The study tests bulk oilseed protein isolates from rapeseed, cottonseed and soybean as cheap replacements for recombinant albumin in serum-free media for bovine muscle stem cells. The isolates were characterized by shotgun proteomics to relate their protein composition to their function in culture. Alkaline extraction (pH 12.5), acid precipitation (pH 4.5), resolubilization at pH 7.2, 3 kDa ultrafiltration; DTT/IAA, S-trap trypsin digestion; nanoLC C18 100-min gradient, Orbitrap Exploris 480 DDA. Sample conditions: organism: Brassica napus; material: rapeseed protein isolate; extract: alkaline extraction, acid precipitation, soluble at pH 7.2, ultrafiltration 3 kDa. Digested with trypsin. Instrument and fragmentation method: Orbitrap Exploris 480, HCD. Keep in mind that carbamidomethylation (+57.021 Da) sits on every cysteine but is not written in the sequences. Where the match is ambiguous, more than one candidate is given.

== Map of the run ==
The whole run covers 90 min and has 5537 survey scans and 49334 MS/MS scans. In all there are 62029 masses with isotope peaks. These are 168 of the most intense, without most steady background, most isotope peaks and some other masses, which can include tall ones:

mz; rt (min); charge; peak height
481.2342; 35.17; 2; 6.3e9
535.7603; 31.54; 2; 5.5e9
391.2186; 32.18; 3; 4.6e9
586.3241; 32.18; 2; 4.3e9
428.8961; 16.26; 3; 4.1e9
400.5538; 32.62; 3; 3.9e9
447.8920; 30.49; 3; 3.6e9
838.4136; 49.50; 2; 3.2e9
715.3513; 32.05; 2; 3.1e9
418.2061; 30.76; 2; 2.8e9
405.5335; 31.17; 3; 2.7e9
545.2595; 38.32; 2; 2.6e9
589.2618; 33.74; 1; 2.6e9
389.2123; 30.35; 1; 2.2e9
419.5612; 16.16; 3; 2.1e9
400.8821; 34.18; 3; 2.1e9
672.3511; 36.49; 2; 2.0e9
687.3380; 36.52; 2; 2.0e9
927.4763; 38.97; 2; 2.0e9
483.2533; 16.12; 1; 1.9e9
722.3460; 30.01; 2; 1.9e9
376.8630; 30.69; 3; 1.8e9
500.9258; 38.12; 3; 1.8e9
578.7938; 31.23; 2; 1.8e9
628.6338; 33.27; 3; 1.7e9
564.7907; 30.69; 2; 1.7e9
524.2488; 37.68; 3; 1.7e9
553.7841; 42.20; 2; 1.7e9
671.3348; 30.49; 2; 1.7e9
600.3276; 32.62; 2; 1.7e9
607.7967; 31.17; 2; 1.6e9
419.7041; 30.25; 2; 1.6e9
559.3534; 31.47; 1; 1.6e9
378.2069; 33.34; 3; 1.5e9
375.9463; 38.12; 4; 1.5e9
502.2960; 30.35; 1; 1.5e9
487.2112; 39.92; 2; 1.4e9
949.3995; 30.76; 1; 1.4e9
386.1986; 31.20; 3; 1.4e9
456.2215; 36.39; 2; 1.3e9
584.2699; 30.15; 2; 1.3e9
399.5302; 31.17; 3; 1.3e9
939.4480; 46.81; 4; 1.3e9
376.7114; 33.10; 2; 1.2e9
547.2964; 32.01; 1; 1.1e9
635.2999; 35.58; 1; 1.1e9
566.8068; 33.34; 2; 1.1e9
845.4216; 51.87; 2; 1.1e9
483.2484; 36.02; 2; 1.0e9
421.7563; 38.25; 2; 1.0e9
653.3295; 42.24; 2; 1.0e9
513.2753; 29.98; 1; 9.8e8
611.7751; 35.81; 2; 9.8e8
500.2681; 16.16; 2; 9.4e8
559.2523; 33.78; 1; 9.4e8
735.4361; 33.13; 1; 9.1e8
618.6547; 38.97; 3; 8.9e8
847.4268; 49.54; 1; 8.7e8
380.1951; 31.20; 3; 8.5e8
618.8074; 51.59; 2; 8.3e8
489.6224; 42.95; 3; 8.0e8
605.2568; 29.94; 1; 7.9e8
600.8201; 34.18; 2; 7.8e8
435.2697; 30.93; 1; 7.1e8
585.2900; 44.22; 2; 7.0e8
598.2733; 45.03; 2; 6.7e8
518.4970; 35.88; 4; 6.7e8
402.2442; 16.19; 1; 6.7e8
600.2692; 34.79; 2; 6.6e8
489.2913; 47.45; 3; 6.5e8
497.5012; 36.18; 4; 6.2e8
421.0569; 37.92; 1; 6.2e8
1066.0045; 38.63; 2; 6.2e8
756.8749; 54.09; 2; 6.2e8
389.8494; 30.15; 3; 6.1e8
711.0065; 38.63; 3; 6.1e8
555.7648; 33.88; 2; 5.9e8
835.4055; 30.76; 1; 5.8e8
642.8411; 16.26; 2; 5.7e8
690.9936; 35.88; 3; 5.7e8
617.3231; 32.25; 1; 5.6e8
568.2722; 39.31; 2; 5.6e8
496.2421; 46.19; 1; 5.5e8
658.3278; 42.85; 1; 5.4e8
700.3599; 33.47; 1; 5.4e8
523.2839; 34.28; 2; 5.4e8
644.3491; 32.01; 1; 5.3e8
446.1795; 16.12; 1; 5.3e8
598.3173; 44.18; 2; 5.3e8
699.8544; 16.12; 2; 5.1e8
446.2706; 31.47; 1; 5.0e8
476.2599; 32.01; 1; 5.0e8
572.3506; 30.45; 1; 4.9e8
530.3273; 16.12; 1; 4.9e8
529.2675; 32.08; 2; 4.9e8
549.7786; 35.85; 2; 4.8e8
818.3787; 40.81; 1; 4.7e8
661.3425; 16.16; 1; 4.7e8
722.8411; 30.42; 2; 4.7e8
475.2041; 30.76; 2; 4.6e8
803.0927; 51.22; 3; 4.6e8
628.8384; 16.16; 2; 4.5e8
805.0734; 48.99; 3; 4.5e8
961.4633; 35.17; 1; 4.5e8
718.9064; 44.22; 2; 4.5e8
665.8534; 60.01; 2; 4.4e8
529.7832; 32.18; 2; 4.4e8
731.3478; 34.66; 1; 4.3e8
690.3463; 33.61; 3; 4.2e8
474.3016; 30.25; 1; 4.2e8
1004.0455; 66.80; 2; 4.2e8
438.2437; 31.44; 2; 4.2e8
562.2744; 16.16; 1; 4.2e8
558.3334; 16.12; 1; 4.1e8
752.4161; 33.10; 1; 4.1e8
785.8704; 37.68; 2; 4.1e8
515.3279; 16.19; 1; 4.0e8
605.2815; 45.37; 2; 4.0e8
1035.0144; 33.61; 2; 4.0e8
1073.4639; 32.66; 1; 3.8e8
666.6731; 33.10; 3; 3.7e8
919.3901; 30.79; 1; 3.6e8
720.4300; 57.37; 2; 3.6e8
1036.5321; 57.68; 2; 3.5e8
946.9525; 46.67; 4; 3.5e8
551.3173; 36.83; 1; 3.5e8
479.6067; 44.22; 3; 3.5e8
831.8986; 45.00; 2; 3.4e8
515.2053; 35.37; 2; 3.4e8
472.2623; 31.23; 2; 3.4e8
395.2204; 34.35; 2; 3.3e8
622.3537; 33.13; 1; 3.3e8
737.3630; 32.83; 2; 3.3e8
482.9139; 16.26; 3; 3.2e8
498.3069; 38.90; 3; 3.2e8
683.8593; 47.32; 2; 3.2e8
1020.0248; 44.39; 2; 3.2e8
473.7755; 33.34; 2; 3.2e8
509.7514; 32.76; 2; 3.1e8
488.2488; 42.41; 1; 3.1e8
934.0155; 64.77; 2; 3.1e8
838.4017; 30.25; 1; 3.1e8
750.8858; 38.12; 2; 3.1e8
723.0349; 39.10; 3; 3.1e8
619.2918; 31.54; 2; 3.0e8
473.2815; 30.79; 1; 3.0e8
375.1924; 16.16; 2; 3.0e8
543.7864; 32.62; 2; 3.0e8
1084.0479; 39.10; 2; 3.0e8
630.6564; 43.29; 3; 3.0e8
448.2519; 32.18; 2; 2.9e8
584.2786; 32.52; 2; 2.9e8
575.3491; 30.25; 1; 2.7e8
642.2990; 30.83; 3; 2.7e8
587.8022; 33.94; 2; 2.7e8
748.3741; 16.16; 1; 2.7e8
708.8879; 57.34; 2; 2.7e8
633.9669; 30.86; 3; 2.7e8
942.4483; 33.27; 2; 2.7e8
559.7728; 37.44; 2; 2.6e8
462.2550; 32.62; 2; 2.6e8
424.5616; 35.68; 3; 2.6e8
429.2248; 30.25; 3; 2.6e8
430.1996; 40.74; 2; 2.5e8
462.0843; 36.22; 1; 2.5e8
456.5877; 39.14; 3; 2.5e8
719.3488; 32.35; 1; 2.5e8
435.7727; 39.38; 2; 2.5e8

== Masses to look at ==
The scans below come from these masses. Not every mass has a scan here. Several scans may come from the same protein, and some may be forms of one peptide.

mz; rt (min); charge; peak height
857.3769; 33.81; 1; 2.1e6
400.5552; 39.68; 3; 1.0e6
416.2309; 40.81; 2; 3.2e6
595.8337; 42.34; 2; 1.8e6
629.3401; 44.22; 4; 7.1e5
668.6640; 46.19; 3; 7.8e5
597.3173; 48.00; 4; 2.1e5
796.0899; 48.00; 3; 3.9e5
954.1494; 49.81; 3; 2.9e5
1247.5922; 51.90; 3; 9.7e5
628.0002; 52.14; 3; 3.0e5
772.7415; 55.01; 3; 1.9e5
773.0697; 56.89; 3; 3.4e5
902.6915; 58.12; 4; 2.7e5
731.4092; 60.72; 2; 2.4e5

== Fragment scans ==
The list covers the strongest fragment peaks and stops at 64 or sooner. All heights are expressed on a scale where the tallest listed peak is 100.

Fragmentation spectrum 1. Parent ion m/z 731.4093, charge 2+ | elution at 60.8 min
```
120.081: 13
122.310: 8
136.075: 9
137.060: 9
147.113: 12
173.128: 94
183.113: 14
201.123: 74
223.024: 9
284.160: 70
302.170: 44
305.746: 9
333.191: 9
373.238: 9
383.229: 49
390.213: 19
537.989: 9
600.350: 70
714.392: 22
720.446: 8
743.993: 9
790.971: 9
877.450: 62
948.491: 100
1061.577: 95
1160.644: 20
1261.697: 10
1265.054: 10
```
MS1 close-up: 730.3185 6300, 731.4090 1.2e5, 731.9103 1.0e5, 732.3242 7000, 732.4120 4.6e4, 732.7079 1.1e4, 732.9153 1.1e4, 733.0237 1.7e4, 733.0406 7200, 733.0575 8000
Peptide matches:
1) SLTVLAYNPLGWK	very high
Fragment ions:
ion	m/z
y1	147.113
y2	333.191
y3	390.213
y5	600.350
y6	714.392
y7	877.450
y8	948.491
y9	1061.577
y10	1160.644
y11	1261.697
b2	201.123
b3	302.170
b2-H2O	183.113
b3-H2O	284.160
b4-H2O	383.229
a2	173.128
immonium Y	136.075

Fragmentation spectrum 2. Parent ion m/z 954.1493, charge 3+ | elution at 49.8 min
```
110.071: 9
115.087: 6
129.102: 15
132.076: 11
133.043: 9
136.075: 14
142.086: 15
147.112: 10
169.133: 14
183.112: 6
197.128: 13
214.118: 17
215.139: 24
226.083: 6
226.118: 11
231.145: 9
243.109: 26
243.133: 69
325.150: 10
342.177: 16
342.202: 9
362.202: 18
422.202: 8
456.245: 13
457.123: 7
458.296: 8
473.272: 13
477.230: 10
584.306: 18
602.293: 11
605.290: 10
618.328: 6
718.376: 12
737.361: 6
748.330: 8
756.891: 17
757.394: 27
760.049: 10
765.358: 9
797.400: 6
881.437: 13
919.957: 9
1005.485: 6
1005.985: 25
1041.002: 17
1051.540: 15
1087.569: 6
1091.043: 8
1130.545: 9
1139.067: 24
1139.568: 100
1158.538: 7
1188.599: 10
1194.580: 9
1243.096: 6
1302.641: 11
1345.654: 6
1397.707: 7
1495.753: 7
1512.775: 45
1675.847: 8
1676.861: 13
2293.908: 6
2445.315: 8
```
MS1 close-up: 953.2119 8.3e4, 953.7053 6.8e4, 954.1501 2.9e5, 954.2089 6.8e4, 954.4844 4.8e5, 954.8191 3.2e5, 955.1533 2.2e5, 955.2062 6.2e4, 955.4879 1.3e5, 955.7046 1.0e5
Peptide matches:
1) LEVNQPVAGNYYPINHGIYLQDSQK	very high
Fragment ions:
ion	m/z
y1	147.112
y3	362.202
y4	477.230
y5	605.290
y6	718.376
y7	881.437
y9	1051.540
y10	1188.599
y11	1302.641
y13	1512.775
y13++	756.891
y14	1675.847
y15++	919.957
y17++	1005.485
y18++	1041.002
y20++	1139.067
b2	243.133
b3	342.202
b4	456.245
b5	584.306
y1-H2O	129.102
y12-H2O	1397.707
y13-NH3	1495.753
y20-NH3++	1130.545
y21-NH3++	1194.580
a2	215.139
internal-PV-CO	169.133
internal-PV	197.128
internal-VN	214.118
internal-QP	226.118
internal-NQ	243.109
internal-VNQ	342.177
internal-PVAGNY	602.293
immonium H	110.071
immonium Y	136.075
y13++ iso1	757.394
y14 iso1	1676.861

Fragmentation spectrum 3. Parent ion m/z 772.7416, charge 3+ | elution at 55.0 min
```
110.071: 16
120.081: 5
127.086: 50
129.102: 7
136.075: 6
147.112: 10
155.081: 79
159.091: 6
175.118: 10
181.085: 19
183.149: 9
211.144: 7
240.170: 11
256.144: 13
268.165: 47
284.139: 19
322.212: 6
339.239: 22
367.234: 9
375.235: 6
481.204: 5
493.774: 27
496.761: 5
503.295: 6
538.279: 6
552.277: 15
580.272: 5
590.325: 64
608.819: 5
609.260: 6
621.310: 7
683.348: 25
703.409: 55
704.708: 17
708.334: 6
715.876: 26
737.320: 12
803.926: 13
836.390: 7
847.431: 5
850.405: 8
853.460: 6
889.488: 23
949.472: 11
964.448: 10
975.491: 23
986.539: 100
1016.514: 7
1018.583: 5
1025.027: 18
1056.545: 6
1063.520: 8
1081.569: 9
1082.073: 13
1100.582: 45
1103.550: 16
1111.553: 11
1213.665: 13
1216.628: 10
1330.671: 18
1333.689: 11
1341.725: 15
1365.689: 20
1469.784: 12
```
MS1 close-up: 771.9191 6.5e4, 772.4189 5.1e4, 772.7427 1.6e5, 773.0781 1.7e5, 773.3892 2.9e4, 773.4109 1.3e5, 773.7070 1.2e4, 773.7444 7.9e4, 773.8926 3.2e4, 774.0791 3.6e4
Peptide matches:
1) GPLVDEVHQQINPWISQVTR	very high
Fragment ions:
ion	m/z
y1	175.118
y3	375.235
y4	503.295
y5	590.325
y6	703.409
y7	889.488
y8	986.539
y8++	493.774
y9	1100.582
y10	1213.665
y11	1341.725
y12	1469.784
y13++	803.926
y14++	853.460
y17++	1025.027
y18++	1081.569
b2	155.081
b3	268.165
b4	367.234
b8	847.431
b9	975.491
b10	1103.550
b10++	552.277
b11	1216.628
b11++	608.819
b12	1330.671
y17-NH3++	1016.514
a2	127.086
a3	240.170
a4	339.239
internal-PL-CO	183.149
internal-PL	211.144
internal-PW-CO	256.144
internal-PW	284.139
internal-DEVH	481.204
immonium H	110.071
immonium W	159.091
y18++ iso1	1082.073

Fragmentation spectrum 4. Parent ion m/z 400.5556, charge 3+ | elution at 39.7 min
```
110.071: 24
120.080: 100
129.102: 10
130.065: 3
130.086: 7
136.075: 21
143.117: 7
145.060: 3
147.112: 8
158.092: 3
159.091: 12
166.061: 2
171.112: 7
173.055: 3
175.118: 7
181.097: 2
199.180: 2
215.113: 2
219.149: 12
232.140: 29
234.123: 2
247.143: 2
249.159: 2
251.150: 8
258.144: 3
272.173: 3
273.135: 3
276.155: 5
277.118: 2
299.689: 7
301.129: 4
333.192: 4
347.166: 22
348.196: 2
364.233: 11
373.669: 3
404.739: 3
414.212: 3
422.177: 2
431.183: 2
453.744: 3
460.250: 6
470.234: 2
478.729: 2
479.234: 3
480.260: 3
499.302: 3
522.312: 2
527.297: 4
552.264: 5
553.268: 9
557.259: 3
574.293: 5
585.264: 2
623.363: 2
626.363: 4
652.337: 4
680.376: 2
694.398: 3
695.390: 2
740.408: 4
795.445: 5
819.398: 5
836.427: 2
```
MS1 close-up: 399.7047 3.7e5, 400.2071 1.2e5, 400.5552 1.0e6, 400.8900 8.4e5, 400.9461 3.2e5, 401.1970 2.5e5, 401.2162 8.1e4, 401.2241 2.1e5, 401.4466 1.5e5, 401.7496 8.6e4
Peptide matches:
1) LLHYVNLDGR	very high
Fragment ions:
ion	m/z
y1	175.118
y2	232.140
y3	347.166
y4	460.250
y5	574.293
y7	836.427
b3	364.233
b4	527.297
b5	626.363
b6	740.408
y1-NH3	158.092
y2-NH3	215.113
y7-NH3	819.398
y8-NH3++	478.729
a2	199.180
a4	499.302
internal-LHY	414.212
immonium H	110.071
immonium Y	136.075

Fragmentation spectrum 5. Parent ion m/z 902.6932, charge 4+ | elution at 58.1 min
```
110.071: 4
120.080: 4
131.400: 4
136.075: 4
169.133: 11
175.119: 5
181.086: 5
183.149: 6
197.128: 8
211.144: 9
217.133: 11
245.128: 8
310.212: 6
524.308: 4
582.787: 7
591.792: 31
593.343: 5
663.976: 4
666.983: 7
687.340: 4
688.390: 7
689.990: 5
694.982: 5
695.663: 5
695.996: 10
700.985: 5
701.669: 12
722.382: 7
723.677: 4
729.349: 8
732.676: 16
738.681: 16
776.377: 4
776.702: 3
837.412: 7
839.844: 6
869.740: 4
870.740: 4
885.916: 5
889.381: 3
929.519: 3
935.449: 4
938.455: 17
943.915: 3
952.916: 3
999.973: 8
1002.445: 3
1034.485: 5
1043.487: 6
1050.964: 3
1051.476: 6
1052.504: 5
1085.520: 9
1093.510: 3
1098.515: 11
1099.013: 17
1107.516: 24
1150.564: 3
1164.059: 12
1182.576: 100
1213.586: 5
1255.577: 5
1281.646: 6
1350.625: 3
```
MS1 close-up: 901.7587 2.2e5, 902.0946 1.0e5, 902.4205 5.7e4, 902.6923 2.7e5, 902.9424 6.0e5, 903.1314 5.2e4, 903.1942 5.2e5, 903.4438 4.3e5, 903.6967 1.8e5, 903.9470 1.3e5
Peptide matches:
1) LPVVDGDIAVHDSEGHEVESQLVPFTDEYAALR	very high
Fragment ions:
ion	m/z
y1	175.119
y5	593.343
y6	722.382
y7	837.412
y8	938.455
y9	1085.520
y10	1182.576
y10++	591.792
y11	1281.646
b2	211.144
b3	310.212
b5	524.308
b17++	885.916
b18++	935.449
b19++	999.973
b19+++	666.983
b20++	1043.487
b20+++	695.996
b21++	1107.516
b21+++	738.681
b22++	1164.059
b22+++	776.377
b23++	1213.586
y10-H2O++	582.787
b20-H2O++	1034.485
b21-H2O++	1098.515
b21-NH3++	1099.013
a2	183.149
internal-PV-CO	169.133
internal-PV	197.128
internal-PF-CO	217.133
internal-PF	245.128
immonium H	110.071
immonium F	120.080
immonium Y	136.075

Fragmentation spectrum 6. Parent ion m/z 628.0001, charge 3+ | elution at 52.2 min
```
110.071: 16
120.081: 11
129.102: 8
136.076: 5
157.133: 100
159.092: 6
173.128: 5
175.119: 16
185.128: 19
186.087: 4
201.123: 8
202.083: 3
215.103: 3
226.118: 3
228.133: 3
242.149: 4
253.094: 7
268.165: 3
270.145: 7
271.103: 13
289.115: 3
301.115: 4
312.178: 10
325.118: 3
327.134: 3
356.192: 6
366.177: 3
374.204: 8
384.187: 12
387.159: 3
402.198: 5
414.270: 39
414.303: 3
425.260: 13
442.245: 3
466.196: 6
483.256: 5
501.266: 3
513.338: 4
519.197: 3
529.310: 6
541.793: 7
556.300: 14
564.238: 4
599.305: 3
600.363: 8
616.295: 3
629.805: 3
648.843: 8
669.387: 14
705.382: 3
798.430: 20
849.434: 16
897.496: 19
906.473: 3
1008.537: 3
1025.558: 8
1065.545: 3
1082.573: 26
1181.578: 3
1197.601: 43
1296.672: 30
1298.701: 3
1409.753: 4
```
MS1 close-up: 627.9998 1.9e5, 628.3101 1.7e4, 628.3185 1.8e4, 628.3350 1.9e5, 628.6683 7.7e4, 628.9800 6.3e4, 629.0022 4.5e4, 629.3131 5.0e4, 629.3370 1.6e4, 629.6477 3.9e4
Peptide matches:
1) AIGGSSIVDGQVELMLHR	very high
Fragment ions:
ion	m/z
y1	175.119
y2	312.178
y3	425.260
y4	556.300
y5	669.387
y6	798.430
y7	897.496
y8	1025.558
y9	1082.573
y9++	541.793
y10	1197.601
y10++	599.305
y11	1296.672
y11++	648.843
y12	1409.753
y12++	705.382
y16++	849.434
b2	185.128
b3	242.149
y4-NH3++	270.145
y8-NH3	1008.537
y9-NH3	1065.545
a2	157.133
internal-SI-CO	173.128
internal-GQ	186.087
internal-SI	201.123
internal-GGS	202.083
internal-VD	215.103
internal-QV	228.133
internal-GGSS	289.115
internal-DGQ	301.115
immonium H	110.071

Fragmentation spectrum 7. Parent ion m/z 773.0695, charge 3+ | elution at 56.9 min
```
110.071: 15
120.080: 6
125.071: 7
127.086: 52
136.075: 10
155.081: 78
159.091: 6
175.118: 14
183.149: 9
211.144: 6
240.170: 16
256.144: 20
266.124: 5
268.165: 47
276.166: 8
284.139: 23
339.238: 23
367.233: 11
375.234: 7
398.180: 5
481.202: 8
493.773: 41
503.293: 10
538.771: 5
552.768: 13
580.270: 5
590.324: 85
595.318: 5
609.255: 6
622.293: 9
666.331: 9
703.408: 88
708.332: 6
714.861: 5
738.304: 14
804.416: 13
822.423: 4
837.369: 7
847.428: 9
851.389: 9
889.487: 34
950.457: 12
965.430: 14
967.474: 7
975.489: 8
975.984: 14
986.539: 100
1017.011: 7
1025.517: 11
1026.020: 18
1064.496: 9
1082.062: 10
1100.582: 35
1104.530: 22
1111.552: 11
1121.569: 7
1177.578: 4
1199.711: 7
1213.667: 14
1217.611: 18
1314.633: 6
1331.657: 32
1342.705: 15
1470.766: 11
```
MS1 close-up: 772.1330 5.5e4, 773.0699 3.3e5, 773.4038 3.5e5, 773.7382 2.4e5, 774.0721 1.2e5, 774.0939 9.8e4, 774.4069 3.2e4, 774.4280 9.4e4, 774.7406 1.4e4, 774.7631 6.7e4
Relative to scan 3, this peptide measures about 0.98 Da heavier. Recurring here: scan 3's y4, y5, y6, y7, y8, y8++, y9 and y10. Shifted by that mass, divided by the ion's charge: that scan's b10 to 1104.530, b10++ to 552.768, b11 to 1217.611, b12 to 1331.657, y11 to 1342.705.
Peptide matches:
1) GPLVDEVHQQ[Deamidated]INPWISQVTR	very high
Fragment ions:
ion	m/z
y1	175.118
y2	276.166
y3	375.234
y4	503.293
y5	590.324
y6	703.408
y7	889.487
y8	986.539
y8++	493.773
y9	1100.582
y10	1213.667
y11	1342.705
y12	1470.766
y13++	804.416
y16++	975.984
y17++	1025.517
y18++	1082.062
b2	155.081
b3	268.165
b4	367.233
b8	847.428
b9	975.489
b10	1104.530
b10++	552.768
b11	1217.611
b12	1331.657
b12++	666.331
b13++	714.861
y16-NH3++	967.474
y17-NH3++	1017.011
b12-NH3	1314.633
a2	127.086
a3	240.170
a4	339.238
internal-PL-CO	183.149
internal-PL	211.144
internal-PW-CO	256.144
internal-HQ	266.124
internal-PW	284.139
internal-NPW	398.180
internal-DEVH	481.202
immonium H	110.071
immonium W	159.091
y17++ iso1	1026.020

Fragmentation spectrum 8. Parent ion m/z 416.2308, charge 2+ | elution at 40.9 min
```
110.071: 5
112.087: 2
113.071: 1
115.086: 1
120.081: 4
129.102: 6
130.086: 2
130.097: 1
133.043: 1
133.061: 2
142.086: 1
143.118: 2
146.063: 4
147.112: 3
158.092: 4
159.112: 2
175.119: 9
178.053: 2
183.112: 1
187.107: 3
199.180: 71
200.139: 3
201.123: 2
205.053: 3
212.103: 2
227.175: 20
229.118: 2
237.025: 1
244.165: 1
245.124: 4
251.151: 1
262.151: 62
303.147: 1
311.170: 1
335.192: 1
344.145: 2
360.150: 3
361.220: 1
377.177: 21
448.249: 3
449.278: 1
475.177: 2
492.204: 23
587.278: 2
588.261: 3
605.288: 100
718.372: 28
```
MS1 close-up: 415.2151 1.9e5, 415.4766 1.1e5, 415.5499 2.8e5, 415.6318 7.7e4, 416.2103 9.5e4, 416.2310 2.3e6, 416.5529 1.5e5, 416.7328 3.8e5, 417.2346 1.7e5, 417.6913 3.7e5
Peptide matches:
1) LLLDDSR	high
Fragment ions:
ion	m/z
y1	175.119
y2	262.151
y3	377.177
y4	492.204
y5	605.288
y5++	303.147
y6	718.372
b2	227.175
y1-NH3	158.092
y2-NH3	245.124
y3-NH3	360.150
y4-NH3	475.177
y5-H2O	587.278
y5-NH3	588.261
a2	199.180
internal-LD-CO	201.123
internal-LD	229.118
internal-LDD	344.145
immonium R-NH3	112.087

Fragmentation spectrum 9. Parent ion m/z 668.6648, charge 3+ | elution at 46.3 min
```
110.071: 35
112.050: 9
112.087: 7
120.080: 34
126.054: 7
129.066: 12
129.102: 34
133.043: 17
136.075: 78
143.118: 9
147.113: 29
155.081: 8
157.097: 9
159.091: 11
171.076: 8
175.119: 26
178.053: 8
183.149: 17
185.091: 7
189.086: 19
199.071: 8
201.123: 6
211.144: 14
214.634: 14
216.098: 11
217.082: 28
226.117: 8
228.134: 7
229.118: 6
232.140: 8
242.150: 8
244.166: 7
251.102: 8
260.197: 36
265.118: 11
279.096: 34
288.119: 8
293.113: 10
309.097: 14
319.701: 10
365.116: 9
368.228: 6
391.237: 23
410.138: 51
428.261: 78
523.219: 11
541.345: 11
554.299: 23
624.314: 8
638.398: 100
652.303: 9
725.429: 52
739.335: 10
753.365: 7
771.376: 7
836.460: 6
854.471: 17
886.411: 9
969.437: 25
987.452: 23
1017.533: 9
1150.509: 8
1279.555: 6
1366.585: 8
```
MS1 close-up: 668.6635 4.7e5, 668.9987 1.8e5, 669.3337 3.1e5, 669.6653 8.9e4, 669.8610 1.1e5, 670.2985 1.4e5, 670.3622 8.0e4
Peptide matches:
1) SEAINHSFTYESPLPVGR	very high
Fragment ions:
ion	m/z
y1	175.119
y2	232.140
y4	428.261
y4++	214.634
y5	541.345
y6	638.398
y6++	319.701
y7	725.429
y8	854.471
y9	1017.533
b2	217.082
b3	288.119
b6	652.303
b7	739.335
b8	886.411
b9	987.452
b10	1150.509
b11	1279.555
b12	1366.585
y8-H2O	836.460
b2-H2O	199.071
b9-H2O	969.437
a2	189.086
internal-VG-CO	129.102
internal-VG	157.097
internal-PL-CO	183.149
internal-SP	185.091
internal-PL	211.144
internal-IN	228.134
internal-TY	265.118
internal-YE	293.113
immonium H	110.071
immonium R-NH3	112.087
immonium F	120.080
immonium Y	136.075

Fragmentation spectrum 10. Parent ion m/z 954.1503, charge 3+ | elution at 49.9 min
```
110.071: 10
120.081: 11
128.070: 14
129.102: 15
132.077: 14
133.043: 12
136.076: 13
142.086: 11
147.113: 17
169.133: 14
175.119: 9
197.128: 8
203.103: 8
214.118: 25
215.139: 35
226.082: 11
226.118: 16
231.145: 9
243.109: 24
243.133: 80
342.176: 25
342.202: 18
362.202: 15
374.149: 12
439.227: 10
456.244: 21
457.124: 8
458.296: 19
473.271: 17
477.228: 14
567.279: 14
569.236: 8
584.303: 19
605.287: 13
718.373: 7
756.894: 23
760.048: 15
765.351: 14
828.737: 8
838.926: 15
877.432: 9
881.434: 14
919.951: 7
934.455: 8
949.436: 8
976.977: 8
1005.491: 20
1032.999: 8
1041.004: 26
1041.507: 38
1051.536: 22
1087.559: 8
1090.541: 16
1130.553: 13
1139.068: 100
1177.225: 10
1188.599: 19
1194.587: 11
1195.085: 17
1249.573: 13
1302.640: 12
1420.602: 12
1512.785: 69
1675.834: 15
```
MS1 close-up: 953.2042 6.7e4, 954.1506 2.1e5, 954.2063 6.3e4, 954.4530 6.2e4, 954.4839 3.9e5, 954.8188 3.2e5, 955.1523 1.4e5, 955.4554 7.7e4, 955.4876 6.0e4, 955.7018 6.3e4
The same precursor as scan 2 and at about the same time. Recurring here: that scan's y11, y13, y13++, y14, y15++, y17++, y18++ and y20++.
Peptide matches:
1) LEVNQPVAGNYYPINHGIYLQDSQK	very high
Fragment ions:
ion	m/z
y1	147.113
y3	362.202
y4	477.228
y5	605.287
y6	718.373
y7	881.434
y9	1051.536
y10	1188.599
y11	1302.640
y13	1512.785
y13++	756.894
y14	1675.834
y15++	919.951
y16++	976.977
y17++	1005.491
y18++	1041.004
y19++	1090.541
y20++	1139.068
b2	243.133
b3	342.202
b4	456.244
b5	584.303
y1-H2O	129.102
y20-NH3++	1130.553
y21-NH3++	1194.587
b5-NH3	567.279
a2	215.139
internal-PV-CO	169.133
internal-PV	197.128
internal-VN	214.118
internal-QP	226.118
internal-NQ	243.109
internal-VNQ	342.176
internal-VNQP	439.227
immonium H	110.071
immonium Y	136.076
y18++ iso1	1041.507
y21-NH3++ iso1	1195.085

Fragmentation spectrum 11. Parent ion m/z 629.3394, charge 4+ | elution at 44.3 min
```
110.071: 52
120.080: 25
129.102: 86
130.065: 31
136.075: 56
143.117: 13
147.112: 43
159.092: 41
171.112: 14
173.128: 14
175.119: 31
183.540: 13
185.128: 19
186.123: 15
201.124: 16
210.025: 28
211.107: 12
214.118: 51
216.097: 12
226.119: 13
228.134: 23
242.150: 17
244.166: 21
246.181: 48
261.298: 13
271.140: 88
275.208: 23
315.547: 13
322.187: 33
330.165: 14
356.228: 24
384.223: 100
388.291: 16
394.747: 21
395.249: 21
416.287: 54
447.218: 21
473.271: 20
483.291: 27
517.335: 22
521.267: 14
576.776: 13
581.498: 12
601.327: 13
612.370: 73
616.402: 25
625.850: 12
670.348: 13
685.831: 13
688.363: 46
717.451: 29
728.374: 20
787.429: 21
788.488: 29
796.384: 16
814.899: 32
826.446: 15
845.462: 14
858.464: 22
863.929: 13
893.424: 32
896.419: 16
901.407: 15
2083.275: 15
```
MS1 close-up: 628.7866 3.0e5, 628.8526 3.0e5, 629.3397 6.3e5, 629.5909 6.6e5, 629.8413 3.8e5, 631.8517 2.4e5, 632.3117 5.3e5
Peptide matches:
1) LAHLYEVGEDKDLSGVATVELKK	very high
Fragment ions:
ion	m/z
y1	147.112
y2	275.208
y3	388.291
y4	517.335
y5	616.402
y6	717.451
y7	788.488
y7++	394.747
b2	185.128
b3	322.187
b7	826.446
b12++	685.831
b16++	863.929
y1-H2O	129.102
internal-GVA	228.134
internal-TVE	330.165
immonium H	110.071
immonium Y	136.075

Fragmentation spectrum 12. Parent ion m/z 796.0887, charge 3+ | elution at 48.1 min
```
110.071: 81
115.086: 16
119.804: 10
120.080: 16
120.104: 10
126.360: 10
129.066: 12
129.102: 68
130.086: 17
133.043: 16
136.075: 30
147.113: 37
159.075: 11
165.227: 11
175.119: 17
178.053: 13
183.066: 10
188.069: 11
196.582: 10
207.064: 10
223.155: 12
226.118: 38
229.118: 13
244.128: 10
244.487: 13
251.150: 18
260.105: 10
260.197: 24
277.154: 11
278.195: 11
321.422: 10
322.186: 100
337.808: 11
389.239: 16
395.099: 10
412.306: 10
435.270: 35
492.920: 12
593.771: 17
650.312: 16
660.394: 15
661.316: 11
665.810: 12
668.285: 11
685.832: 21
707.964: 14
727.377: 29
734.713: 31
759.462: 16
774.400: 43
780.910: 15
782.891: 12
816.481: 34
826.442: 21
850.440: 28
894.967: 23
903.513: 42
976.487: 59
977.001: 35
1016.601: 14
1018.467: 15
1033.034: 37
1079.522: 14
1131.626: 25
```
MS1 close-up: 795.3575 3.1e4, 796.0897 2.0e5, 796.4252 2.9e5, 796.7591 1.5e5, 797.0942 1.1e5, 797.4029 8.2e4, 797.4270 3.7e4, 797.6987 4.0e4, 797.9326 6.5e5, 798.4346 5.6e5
Against scan 11, this peptide measures about 128.08 Da lighter. The peaks in common include that scan's b3, b7, b12++ and y1. Shifted by that mass: scan 11's y7 to 660.394 (y6 here).
Peptide matches:
1) LAHLYEVGEDKDLSGVATVELK	very high
Fragment ions:
ion	m/z
y1	147.113
y2	260.197
y3	389.239
y6	660.394
y7	759.462
y8	816.481
y9	903.513
y10	1016.601
y11	1131.626
y15++	780.910
y17++	894.967
y18++	976.487
y19++	1033.034
y20+++	734.713
b3	322.186
b4	435.270
b6	727.377
b7	826.442
b12++	685.832
y1-H2O	129.102
y1-NH3	130.086
internal-HL-CO	223.155
internal-EV	229.118
internal-DK	244.128
internal-HL	251.150
internal-LY	277.154
immonium H	110.071
immonium Y	136.075

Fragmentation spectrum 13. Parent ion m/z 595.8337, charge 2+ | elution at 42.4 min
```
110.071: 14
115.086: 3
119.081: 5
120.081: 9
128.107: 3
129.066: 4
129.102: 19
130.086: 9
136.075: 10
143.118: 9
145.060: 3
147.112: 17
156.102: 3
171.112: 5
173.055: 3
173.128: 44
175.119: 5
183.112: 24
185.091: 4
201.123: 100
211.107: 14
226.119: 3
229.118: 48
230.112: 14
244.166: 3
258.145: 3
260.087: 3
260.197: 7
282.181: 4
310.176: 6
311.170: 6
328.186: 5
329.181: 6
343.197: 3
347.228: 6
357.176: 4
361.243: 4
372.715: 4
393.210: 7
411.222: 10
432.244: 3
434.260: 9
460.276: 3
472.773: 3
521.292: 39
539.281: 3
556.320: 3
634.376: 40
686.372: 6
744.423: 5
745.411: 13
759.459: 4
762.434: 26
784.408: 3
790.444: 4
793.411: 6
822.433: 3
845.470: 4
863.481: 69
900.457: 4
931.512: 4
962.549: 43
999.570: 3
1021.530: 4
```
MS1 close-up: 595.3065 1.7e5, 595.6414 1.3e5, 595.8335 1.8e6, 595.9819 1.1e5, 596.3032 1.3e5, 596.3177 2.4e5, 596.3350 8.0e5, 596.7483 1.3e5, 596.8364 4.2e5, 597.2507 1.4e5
Peptide matches:
1) EVVTQISSSLK	very high
Fragment ions:
ion	m/z
y1	147.112
y2	260.197
y3	347.228
y4	434.260
y5	521.292
y6	634.376
y7	762.434
y8	863.481
y8++	432.244
y9	962.549
b2	229.118
b3	328.186
y1-H2O	129.102
y1-NH3	130.086
y7-H2O	744.423
y7-NH3	745.411
y7-H2O++	372.715
y8-H2O	845.470
y9-H2O++	472.773
b2-H2O	211.107
b3-H2O	310.176
b4-H2O	411.222
b5-H2O	539.281
a2	201.123
internal-TQ	230.112
internal-VTQ-H2O	311.170
internal-VTQ	329.181
internal-TQI	343.197

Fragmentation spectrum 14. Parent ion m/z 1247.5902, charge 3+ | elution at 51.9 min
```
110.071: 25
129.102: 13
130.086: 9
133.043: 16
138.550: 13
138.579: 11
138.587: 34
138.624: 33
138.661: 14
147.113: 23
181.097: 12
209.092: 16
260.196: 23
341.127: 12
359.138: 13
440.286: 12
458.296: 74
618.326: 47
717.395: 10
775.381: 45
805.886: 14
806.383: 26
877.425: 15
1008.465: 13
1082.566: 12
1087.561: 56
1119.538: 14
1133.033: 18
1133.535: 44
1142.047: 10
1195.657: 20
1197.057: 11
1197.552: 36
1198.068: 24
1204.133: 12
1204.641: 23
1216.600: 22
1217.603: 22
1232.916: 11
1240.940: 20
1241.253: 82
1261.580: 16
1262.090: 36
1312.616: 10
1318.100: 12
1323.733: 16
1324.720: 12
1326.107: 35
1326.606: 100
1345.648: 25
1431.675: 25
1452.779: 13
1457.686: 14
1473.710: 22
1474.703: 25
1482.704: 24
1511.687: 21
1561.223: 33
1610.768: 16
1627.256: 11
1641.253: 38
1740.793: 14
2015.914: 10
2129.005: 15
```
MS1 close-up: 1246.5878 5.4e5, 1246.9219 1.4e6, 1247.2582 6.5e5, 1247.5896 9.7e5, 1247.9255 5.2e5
Peptide matches: unknown

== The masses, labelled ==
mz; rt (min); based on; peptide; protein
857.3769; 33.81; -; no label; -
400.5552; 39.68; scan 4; LLHYVNLDGR; Alpha-mannosidase (A0ABQ8DQ50)
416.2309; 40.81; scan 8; LLLDDSR; Alpha-mannosidase (A0ABQ8DQ50)
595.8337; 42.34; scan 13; EVVTQISSSLK; Alpha-mannosidase (A0ABQ8DQ50)
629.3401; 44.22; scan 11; LAHLYEVGEDKDLSGVATVELKK; Alpha-mannosidase (A0ABQ8DQ50)
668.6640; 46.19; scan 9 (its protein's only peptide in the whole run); SEAINHSFTYESPLPVGR; Proteasome subunit alpha type (A0ABQ7XPM9) (rests on one peptide)
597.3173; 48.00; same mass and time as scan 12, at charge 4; LAHLYEVGEDKDLSGVATVELK; Alpha-mannosidase (A0ABQ8DQ50)
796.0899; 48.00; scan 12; LAHLYEVGEDKDLSGVATVELK; Alpha-mannosidase (A0ABQ8DQ50)
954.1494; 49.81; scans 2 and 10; LEVNQPVAGNYYPINHGIYLQDSQK; Alpha-mannosidase (A0ABQ8DQ50)
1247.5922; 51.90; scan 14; no label; -
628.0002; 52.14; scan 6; AIGGSSIVDGQVELMLHR; Alpha-mannosidase (A0ABQ8DQ50)
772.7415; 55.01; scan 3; GPLVDEVHQQINPWISQVTR; Alpha-mannosidase (A0ABQ8DQ50)
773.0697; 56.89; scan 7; GPLVDEVHQQ[Deamidated]INPWISQVTR; Alpha-mannosidase (A0ABQ8DQ50)
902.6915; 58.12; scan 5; LPVVDGDIAVHDSEGHEVESQLVPFTDEYAALR; Alpha-mannosidase (A0ABQ8DQ50)
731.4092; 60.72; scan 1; SLTVLAYNPLGWK; Alpha-mannosidase (A0ABQ8DQ50)

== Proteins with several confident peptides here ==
- Scans 1, 2, 3, 4, 5, 6, 7, 8, 10, 11, 12 and 13: 10 peptides of Alpha-mannosidase (HID58_008604, A0ABQ8DQ50). These scans cover residues 337-346, 507-519, 526-558, 699-718, 744-754, 781-805, 814-831, 833-839 and 939-961 of its 1047 residues.